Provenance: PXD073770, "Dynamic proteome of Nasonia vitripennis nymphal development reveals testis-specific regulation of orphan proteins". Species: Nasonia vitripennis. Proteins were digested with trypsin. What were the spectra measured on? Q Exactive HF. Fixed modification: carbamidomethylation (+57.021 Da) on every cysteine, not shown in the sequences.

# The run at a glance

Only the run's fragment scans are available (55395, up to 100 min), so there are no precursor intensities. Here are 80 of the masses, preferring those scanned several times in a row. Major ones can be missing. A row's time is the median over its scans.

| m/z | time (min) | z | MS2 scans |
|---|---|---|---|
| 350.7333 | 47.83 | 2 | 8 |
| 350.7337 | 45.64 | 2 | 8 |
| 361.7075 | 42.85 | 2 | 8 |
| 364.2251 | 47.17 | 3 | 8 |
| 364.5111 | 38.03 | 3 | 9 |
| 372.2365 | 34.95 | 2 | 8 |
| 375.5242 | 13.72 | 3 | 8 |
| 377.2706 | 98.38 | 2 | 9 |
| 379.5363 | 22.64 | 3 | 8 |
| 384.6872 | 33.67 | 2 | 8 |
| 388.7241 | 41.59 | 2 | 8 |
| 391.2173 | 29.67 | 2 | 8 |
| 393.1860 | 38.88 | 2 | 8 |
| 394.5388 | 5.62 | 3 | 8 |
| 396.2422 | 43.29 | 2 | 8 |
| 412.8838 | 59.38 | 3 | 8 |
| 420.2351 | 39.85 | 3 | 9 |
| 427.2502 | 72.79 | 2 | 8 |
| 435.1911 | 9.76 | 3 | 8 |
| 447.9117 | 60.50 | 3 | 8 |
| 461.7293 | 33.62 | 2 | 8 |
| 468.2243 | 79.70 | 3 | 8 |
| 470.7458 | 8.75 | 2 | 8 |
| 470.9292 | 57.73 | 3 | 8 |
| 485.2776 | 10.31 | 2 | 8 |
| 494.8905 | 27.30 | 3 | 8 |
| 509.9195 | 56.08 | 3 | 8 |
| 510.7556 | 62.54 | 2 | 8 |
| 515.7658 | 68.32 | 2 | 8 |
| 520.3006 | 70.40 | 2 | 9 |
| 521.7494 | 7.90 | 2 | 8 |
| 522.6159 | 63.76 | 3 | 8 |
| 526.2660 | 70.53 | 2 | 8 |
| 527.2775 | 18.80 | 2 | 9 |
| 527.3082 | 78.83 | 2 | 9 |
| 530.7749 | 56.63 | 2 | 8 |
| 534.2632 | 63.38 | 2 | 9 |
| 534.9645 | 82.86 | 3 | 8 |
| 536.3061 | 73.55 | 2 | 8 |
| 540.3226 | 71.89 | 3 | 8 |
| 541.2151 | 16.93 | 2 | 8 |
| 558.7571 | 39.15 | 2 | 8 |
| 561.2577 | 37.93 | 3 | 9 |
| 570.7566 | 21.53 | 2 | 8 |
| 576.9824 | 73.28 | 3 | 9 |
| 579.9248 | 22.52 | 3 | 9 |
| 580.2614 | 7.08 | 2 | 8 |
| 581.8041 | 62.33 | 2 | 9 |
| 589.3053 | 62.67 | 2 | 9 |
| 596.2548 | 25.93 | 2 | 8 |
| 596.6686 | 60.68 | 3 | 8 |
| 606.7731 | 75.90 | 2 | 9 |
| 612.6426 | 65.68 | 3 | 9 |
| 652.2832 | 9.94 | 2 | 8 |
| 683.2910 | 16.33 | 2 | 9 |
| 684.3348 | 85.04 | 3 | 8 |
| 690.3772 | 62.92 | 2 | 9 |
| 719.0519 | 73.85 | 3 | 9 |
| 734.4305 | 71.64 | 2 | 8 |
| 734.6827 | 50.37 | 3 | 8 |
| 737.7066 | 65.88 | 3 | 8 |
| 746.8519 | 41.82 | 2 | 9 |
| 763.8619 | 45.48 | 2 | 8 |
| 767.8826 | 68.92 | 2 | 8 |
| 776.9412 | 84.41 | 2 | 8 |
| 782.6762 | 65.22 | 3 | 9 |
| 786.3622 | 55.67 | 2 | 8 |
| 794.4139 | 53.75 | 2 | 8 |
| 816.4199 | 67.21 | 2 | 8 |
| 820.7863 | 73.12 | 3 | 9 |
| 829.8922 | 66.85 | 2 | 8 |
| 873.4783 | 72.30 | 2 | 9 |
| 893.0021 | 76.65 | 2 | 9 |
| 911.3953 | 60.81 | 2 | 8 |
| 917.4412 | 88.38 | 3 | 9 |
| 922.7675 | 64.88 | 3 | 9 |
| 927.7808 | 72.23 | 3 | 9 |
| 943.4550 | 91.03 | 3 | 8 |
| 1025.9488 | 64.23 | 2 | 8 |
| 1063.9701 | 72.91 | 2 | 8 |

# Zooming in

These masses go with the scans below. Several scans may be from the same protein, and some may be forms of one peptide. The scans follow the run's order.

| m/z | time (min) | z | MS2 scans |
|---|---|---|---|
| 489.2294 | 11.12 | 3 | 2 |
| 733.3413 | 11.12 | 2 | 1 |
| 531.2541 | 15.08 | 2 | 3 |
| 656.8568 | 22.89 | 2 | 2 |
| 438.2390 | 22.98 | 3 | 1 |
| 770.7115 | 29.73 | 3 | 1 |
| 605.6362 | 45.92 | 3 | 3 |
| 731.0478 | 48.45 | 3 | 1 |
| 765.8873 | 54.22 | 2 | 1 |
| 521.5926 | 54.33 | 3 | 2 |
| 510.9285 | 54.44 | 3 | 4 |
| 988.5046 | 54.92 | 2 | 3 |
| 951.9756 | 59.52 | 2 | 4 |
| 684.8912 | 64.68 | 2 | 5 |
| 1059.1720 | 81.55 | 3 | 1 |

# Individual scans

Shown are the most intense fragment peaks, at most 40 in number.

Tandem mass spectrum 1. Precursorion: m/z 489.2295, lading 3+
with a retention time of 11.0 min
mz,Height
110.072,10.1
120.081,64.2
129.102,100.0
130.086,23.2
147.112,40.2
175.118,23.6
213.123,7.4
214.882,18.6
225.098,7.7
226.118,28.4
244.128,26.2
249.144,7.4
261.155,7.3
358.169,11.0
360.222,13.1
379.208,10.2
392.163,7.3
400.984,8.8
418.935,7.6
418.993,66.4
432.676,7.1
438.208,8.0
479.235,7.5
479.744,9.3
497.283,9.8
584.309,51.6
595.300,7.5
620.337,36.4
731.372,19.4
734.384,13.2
Rank 1: EM(+15.99)KDNTFSHNVK
Match probability: 99%
Marked peaks:
imm(H): 110.072
imm(F): 120.081
y1-H2O: 129.102
y1-NH3: 130.086
y1: 147.112
y4^2: 249.144
internal KDN: 358.169
y3: 360.222
b7-H2O^2: 432.676
internal SHNV: 438.208
y4: 497.283
y5: 584.309
y10^2: 595.300

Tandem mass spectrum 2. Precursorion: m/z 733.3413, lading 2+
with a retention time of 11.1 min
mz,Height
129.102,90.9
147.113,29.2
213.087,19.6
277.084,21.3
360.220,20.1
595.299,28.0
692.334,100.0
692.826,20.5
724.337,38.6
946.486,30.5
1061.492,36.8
The same neutral mass as scan 1, in a different charge state and at about the same time. Shared peaks include scan 1's y1, y3 and y10^2.
Rank 1: EM(+15.99)KDNTFSHNVK
Match probability: 90%
Marked peaks:
y1-H2O: 129.102
y1: 147.113
b2-CH4SO: 213.087
b2: 277.084
y3: 360.220
y10^2: 595.299
precursor-H2O^2: 724.337
y8: 946.486
y9: 1061.492

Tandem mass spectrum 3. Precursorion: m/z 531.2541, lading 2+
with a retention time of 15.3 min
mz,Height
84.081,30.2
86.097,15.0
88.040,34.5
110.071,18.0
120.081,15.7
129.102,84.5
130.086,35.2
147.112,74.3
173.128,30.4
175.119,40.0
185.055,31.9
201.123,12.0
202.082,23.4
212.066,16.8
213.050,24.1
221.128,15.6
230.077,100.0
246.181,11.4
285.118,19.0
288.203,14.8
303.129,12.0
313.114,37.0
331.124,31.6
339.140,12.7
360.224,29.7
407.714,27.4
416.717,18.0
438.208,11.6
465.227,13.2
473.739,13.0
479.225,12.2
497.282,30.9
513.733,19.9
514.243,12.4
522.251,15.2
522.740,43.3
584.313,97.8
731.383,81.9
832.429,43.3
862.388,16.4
Relative to scan 1, the neutral mass is about 404.17 Da lighter. Shared peaks include scan 1's y1, y3, y4 and y5.
Rank 1: DNTFSHNVK
Match probability: 99%
Marked peaks:
imm(K-NH3): 84.081
a1: 88.040
imm(H): 110.071
imm(F): 120.081
y1-H2O: 129.102
y1-NH3: 130.086
y1: 147.112
a2: 202.082
b2-H2O: 212.066
b2-NH3: 213.050
b2: 230.077
y2: 246.181
a3: 303.129
b3-H2O: 313.114
b3: 331.124
internal SHN: 339.140
y3: 360.224
y7-H2O^2: 407.714
y7^2: 416.717
internal SHNV: 438.208
y8-NH3^2: 465.227
y8^2: 473.739
y4: 497.282
precursor-H2O^2: 522.251
precursor-NH3^2: 522.740
y5: 584.313
y6: 731.383
y7: 832.429

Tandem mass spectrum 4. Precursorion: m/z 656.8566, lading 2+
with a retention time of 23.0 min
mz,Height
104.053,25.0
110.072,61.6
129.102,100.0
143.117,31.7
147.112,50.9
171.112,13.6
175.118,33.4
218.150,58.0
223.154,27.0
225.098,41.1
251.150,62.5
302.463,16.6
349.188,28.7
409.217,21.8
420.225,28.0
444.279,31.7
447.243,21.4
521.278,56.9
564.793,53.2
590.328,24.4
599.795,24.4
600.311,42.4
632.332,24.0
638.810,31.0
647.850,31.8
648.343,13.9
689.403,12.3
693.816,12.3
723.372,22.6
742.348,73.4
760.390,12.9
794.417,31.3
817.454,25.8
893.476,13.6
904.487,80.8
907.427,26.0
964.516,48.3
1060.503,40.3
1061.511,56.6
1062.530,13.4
Rank 1: IASHSQVAVAMAK
Match probability: 99%
Marked peaks:
imm(M): 104.053
imm(H): 110.072
y1-H2O: 129.102
internal VA-CO: 143.117
y1: 147.112
internal VA: 171.112
y2: 218.150
internal SH: 225.098
y3: 349.188
b4: 409.217
y4: 420.225
b9^2: 447.243
y10^2: 521.278
y11^2: 564.793
y6: 590.328
y12^2: 600.311
precursor-H2O^2: 647.850
precursor-NH3^2: 648.343
y7: 689.403
b7: 723.372
b8: 794.417
y8: 817.454
b9: 893.476
y9: 904.487
b10: 964.516

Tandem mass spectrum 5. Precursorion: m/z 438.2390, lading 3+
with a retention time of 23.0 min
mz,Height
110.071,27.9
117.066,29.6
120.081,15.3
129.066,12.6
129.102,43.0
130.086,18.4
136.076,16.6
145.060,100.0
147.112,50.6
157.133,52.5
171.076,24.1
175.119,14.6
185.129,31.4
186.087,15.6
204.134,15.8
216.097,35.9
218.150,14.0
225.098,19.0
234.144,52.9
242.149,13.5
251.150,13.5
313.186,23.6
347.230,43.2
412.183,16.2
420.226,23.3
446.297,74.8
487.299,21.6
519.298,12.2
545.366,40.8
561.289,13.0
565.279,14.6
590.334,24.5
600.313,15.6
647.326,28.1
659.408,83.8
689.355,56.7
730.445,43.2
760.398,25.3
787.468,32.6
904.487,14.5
Same neutral mass as scan 4, at another charge and at about the same time. The peaks in common include that scan's y1, y2, y4, y6, y9 and y12^2.
Rank 1: IASHSQVAVAMAK
Match probability: 99%
Marked peaks:
imm(H): 110.071
y1-H2O: 129.102
y1-NH3: 130.086
y1: 147.112
a2: 157.133
b2: 185.129
y2: 218.150
internal AVA: 242.149
y4: 420.226
y5: 519.298
y6: 590.334
y12^2: 600.313
y9: 904.487
Likely co-fragmented peptide: SGANVVLSK (2+), giving b2 145.060, b3 216.097, y2 234.144, y3 347.230, y4 446.297, y5 545.366, y6 659.408, y7 730.445, y8 787.468

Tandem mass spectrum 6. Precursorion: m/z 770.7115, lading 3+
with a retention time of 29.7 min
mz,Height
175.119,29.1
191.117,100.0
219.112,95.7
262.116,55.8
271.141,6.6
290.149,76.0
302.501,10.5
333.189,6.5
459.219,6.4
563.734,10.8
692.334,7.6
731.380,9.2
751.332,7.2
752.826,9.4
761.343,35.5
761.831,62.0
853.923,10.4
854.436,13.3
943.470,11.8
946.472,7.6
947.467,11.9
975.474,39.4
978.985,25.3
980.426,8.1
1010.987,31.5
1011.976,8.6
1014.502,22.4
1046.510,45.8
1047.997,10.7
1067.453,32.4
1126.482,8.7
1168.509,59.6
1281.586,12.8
Rank 1: AFAAGADIKEM(+15.99)KDNTFSHNVK
Match probability: 90%
Marked peaks:
a2: 191.117
b2: 219.112
internal AAGA: 271.141
b3: 290.149
internal KDNT: 459.219
y6: 731.380
y14^2: 853.923
y17-CH4SO^2: 943.470
y8: 946.472
y17^2: 975.474
y18-CH4SO^2: 978.985
y18^2: 1010.987
y19-CH4SO^2: 1014.502
y19^2: 1046.510

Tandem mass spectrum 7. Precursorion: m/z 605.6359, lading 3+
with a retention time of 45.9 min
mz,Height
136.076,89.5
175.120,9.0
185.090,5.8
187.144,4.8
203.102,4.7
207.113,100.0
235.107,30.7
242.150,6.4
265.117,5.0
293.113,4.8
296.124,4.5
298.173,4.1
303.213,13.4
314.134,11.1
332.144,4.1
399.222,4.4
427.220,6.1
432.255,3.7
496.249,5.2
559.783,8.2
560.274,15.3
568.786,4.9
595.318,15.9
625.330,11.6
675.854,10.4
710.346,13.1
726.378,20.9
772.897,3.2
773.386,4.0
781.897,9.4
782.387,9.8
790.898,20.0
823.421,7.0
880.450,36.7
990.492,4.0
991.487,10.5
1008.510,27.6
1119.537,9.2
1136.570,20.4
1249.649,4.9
Rank 1: AYETTLQQGLDYEKR
Match probability: 99%
Marked peaks:
imm(Y): 136.076
y1: 175.120
internal TT-H2O: 185.090
internal TT: 203.102
a2: 207.113
b2: 235.107
internal LQ: 242.150
internal YE-CO: 265.117
internal YE: 293.113
y2: 303.213
internal ETT-H2O: 314.134
internal ETT: 332.144
y3: 432.255
y8-NH3^2: 496.249
y9-H2O^2: 559.783
y9-NH3^2: 560.274
y9^2: 568.786
y4: 595.318
y10^2: 625.330
y11^2: 675.854
y5: 710.346
y12^2: 726.378
y13-H2O^2: 781.897
y13-NH3^2: 782.387
y13^2: 790.898
y6: 823.421
y7: 880.450
y8-H2O: 990.492
y8-NH3: 991.487
y8: 1008.510
y9-NH3: 1119.537
y9: 1136.570
y10: 1249.649

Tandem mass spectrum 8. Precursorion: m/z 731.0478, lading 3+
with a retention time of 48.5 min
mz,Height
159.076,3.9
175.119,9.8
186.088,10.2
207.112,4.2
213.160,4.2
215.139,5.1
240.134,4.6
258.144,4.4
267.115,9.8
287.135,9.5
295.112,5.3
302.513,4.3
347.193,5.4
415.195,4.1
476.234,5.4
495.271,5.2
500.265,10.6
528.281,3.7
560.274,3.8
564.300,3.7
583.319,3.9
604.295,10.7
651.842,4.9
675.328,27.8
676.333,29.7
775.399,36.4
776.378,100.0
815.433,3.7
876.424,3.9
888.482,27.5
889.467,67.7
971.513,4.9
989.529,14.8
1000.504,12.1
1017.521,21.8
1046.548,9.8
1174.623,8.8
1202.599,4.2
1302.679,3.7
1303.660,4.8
Rank 1: SKAM(+15.99)EIVLTGQQITAQEAEK
Match probability: 99%
Marked peaks:
internal TG: 159.076
internal GQ: 186.088
internal IV: 213.160
internal LT: 215.139
y2-H2O: 258.144
internal TGQ: 287.135
y3: 347.193
internal TGQQ: 415.195
y4: 476.234
b9^2: 495.271
y9-H2O^2: 500.265
y5: 604.295
b12^2: 651.842
y6: 675.328
b6: 676.333
b7: 775.399
y7: 776.378
b8: 888.482
y8: 889.467
b9-H2O: 971.513
b9: 989.529
y9-NH3: 1000.504
y9: 1017.521
b10: 1046.548
b11: 1174.623
y11: 1202.599
b12: 1302.679
y12: 1303.660

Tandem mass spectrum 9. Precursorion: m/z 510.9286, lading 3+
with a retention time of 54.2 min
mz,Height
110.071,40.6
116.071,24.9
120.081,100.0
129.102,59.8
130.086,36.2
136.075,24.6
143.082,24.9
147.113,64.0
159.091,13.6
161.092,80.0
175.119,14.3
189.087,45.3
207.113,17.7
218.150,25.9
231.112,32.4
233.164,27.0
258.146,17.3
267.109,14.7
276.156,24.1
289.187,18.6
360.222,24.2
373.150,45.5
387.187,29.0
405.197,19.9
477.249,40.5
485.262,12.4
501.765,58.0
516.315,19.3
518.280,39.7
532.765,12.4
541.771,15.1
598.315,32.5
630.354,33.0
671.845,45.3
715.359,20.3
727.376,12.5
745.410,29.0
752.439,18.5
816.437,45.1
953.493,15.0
Rank 1: TSFLEHWNGVAAAK
Match probability: 99%
Marked peaks:
imm(H): 110.071
imm(F): 120.081
y1-H2O: 129.102
y1-NH3: 130.086
internal AA: 143.082
y1: 147.113
imm(W): 159.091
a2: 161.092
b2: 189.087
y2: 218.150
internal EH: 267.109
y3: 289.187
y4: 360.222
y9^2: 477.249
y6: 516.315
y10-H2O^2: 532.765
y10^2: 541.771
y11^2: 598.315
y7: 630.354
y12^2: 671.845
y13^2: 715.359
y8: 816.437
y9: 953.493

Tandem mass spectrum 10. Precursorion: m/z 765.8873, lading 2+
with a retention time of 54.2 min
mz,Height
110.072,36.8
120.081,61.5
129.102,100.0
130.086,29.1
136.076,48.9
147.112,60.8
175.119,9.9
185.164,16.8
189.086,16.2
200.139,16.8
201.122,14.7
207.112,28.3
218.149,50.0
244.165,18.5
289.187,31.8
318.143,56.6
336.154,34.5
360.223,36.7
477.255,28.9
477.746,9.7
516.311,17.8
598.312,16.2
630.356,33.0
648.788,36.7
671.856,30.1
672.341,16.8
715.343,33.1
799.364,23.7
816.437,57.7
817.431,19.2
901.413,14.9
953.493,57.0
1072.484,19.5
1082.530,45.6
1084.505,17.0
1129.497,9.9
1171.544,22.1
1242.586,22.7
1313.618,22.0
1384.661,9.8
The same neutral mass as scan 9, in a different charge state and at about the same time. The peaks in common include that scan's y4, y6, y7, y8, y9, y9^2, y11^2 and y12^2.
Rank 1: TSFLEHWNGVAAAK
Match probability: 99%
Marked peaks:
imm(H): 110.072
imm(F): 120.081
y1-H2O: 129.102
y1-NH3: 130.086
y1: 147.112
b2: 189.086
y2-H2O: 200.139
y2-NH3: 201.122
y2: 218.149
y3: 289.187
b3-H2O: 318.143
b3: 336.154
y4: 360.223
y9^2: 477.255
y6: 516.311
y11^2: 598.312
y7: 630.356
y12^2: 671.856
b6: 715.343
y8: 816.437
b7: 901.413
y9: 953.493
b9: 1072.484
y10: 1082.530
b10: 1171.544
b11: 1242.586
b12: 1313.618
b13: 1384.661

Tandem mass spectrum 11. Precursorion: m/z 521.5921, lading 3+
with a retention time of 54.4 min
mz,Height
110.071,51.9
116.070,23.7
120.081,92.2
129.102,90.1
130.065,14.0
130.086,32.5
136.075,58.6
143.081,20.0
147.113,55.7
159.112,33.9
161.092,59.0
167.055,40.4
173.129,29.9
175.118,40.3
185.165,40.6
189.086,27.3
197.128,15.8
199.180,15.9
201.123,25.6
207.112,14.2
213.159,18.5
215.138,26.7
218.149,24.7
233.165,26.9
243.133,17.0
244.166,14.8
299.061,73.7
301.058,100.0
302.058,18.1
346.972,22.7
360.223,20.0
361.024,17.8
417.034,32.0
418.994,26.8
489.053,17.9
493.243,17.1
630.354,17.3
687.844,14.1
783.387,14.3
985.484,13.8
Rank 1: TSFLEHW(+31.99)NGVAAAK
Match probability: 40%
Marked peaks:
imm(H): 110.071
imm(F): 120.081
y1-H2O: 129.102
y1-NH3: 130.086
y1: 147.113
a2: 161.092
b2: 189.086
y2-NH3: 201.123
y2: 218.149
y4: 360.223
y9^2: 493.243
y7: 630.354
y12^2: 687.844
y9: 985.484

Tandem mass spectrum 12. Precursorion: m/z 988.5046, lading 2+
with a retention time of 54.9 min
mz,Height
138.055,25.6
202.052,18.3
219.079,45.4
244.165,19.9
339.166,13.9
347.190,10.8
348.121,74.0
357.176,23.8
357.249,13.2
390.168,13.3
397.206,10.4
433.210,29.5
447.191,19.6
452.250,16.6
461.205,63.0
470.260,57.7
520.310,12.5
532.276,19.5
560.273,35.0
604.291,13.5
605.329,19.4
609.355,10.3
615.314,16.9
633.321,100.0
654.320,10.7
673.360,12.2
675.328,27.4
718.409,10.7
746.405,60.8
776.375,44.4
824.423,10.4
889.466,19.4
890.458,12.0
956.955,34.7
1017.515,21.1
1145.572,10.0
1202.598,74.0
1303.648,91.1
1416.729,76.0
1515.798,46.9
Relative to scan 8, the neutral mass is about 215.13 Da lighter. Shared peaks include that scan's y3, y5, y6, y7, y8, y9, y11 and y12. Shifted by that mass: scan 8's b6 to 461.205 (b4 here), b7 to 560.273 (b5 here), b8 to 673.360 (b6 here).
Rank 1: AM(+15.99)EIVLTGQQITAQEAEK
Match probability: 99%
Marked peaks:
b2: 219.079
y3: 347.190
b3: 348.121
internal M(+15.99)EI: 390.168
b4-CH4SO: 397.206
a4: 433.210
b4: 461.205
a5: 532.276
b5: 560.273
y5: 604.291
b6-CH4SO: 609.355
b6: 673.360
y6: 675.328
y7: 776.375
y8: 889.466
y9: 1017.515
y10: 1145.572
y11: 1202.598
y12: 1303.648
y13: 1416.729
y14: 1515.798

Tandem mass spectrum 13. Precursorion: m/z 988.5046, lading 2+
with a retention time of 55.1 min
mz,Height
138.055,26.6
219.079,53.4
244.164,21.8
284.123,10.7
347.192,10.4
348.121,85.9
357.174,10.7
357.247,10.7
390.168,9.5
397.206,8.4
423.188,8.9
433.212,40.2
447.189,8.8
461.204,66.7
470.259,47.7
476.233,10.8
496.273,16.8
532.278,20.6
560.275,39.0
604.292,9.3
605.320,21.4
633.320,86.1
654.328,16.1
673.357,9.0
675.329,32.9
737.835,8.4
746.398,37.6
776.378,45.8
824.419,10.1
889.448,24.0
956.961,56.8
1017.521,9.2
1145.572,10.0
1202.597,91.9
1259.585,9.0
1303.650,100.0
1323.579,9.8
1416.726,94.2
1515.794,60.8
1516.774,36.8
Same precursor as scan 12 and at about the same time. Shared peaks include that scan's y6, y7, y9, y10, y11, y12, y13 and y14.
Rank 1: AM(+15.99)EIVLTGQQITAQEAEK
Match probability: 99%
Marked peaks:
b2: 219.079
b3-CH4SO: 284.123
y3: 347.192
b3: 348.121
internal M(+15.99)EI: 390.168
b4-CH4SO: 397.206
a4: 433.212
b4: 461.204
y4: 476.233
b5-CH4SO: 496.273
a5: 532.278
b5: 560.275
y5: 604.292
b6: 673.357
y6: 675.329
y7: 776.378
y9: 1017.521
y10: 1145.572
y11: 1202.597
y12: 1303.650
y13: 1416.726
y14: 1515.794

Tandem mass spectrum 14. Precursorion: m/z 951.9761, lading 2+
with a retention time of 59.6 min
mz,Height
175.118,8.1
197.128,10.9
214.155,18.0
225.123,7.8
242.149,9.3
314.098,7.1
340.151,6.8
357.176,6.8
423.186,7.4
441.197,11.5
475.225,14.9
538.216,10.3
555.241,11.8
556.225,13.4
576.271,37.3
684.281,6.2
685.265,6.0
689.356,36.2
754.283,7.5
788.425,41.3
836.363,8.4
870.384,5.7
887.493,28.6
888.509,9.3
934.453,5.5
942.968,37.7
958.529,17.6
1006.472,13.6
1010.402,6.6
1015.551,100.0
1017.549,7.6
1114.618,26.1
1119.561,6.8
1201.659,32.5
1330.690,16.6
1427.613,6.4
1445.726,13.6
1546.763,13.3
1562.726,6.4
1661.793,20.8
Rank 1: QLDTDESVGAVVITGNER
Match probability: 99%
Marked peaks:
y1: 175.118
a2: 214.155
b2-NH3: 225.123
b2: 242.149
b3-NH3: 340.151
b3: 357.176
b4-NH3: 441.197
y4: 475.225
b5-H2O: 555.241
b5-NH3: 556.225
y5: 576.271
b6-H2O: 684.281
b6-NH3: 685.265
y6: 689.356
y7: 788.425
b8-H2O: 870.384
y8: 887.493
precursor-H2O^2: 942.968
y9: 958.529
y10: 1015.551
y11: 1114.618
y12: 1201.659
y13: 1330.690
y14: 1445.726
y15: 1546.763
y16: 1661.793

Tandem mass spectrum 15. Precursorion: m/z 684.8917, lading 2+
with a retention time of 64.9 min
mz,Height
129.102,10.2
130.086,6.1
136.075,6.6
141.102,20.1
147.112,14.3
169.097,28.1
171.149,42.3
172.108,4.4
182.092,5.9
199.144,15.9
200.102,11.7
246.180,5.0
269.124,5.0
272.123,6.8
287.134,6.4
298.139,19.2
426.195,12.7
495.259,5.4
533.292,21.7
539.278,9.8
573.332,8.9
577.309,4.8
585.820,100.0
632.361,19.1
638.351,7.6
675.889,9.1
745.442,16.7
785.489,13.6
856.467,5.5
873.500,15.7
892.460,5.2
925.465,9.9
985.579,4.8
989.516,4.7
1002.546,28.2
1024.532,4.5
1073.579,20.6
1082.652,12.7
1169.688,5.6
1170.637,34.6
Rank 1: VVPAEQLVSEAVK
Match probability: 99%
Marked peaks:
y1-H2O: 129.102
y1-NH3: 130.086
internal PA-CO: 141.102
y1: 147.112
internal PA: 169.097
a2: 171.149
b2: 199.144
y2: 246.180
internal PAE: 298.139
internal PAEQ: 426.195
y5: 533.292
internal PAEQL: 539.278
y11-NH3^2: 577.309
y11^2: 585.820
y6: 632.361
internal PAEQLV: 638.351
precursor-H2O^2: 675.889
y7: 745.442
y8-NH3: 856.467
y8: 873.500
y9: 1002.546
y10: 1073.579
y11: 1170.637

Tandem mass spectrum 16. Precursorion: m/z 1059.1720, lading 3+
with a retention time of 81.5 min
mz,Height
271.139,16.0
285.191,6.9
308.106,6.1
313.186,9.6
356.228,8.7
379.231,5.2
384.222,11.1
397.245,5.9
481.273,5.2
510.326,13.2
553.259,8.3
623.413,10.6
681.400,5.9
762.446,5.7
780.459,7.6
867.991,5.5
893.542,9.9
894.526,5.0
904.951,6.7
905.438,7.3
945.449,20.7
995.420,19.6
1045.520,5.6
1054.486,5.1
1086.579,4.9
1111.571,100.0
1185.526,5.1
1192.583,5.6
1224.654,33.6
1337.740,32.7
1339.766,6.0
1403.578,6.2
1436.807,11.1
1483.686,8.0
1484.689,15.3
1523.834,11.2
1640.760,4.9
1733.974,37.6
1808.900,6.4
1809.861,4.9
Rank 1: KPTIAAVNGYALGGGCELAM(+15.99)MCDIIYAGDK
Match probability: 55%
Marked peaks:
y5: 553.259
y9: 1054.486
b11: 1086.579
y10: 1185.526
y12: 1403.578

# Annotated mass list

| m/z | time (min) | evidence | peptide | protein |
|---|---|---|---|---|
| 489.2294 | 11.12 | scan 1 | EM(+15.99)KDNTFSHNVK | Probable enoyl-CoA hydratase, mitochondrial (A0A7M7PYG9) |
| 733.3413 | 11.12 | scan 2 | EM(+15.99)KDNTFSHNVK | Probable enoyl-CoA hydratase, mitochondrial (A0A7M7PYG9) |
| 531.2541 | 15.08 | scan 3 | DNTFSHNVK | Probable enoyl-CoA hydratase, mitochondrial (A0A7M7PYG9) |
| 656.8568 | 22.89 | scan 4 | IASHSQVAVAMAK | Probable enoyl-CoA hydratase, mitochondrial (A0A7M7PYG9) |
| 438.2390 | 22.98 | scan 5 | IASHSQVAVAMAK | Probable enoyl-CoA hydratase, mitochondrial (A0A7M7PYG9) |
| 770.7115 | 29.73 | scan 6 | AFAAGADIKEM(+15.99)KDNTFSHNVK | Probable enoyl-CoA hydratase, mitochondrial (A0A7M7PYG9) |
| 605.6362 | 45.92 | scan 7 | AYETTLQQGLDYEKR | Probable enoyl-CoA hydratase, mitochondrial (A0A7M7PYG9) |
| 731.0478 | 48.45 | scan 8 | SKAM(+15.99)EIVLTGQQITAQEAEK | Probable enoyl-CoA hydratase, mitochondrial (A0A7M7PYG9) |
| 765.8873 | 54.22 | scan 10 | TSFLEHWNGVAAAK | Probable enoyl-CoA hydratase, mitochondrial (A0A7M7PYG9) |
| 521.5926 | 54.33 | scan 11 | TSFLEHW(+31.99)NGVAAAK (only a guess) | Probable enoyl-CoA hydratase, mitochondrial (A0A7M7PYG9), if the peptide is right |
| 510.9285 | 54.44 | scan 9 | TSFLEHWNGVAAAK | Probable enoyl-CoA hydratase, mitochondrial (A0A7M7PYG9) |
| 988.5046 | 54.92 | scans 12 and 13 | AM(+15.99)EIVLTGQQITAQEAEK | Probable enoyl-CoA hydratase, mitochondrial (A0A7M7PYG9) |
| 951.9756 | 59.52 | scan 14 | QLDTDESVGAVVITGNER | Probable enoyl-CoA hydratase, mitochondrial (A0A7M7PYG9) |
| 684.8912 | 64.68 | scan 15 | VVPAEQLVSEAVK | Probable enoyl-CoA hydratase, mitochondrial (A0A7M7PYG9) |
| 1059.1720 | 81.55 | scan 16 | KPTIAAVNGYALGGGCELAM(+15.99)MCDIIYAGDK (uncertain) | Probable enoyl-CoA hydratase, mitochondrial (A0A7M7PYG9), if the peptide is right |

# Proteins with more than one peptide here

- Scans 1, 2, 3, 4, 5, 6, 7, 8, 9, 10, 12, 13, 14 and 15: 10 peptides of Probable enoyl-CoA hydratase, mitochondrial (A0A7M7PYG9). These scans cover residues 78-130, 189-208, 215-227, 232-244 and 250-264 of its 293 residues. Scans 11 and 16 may belong here too.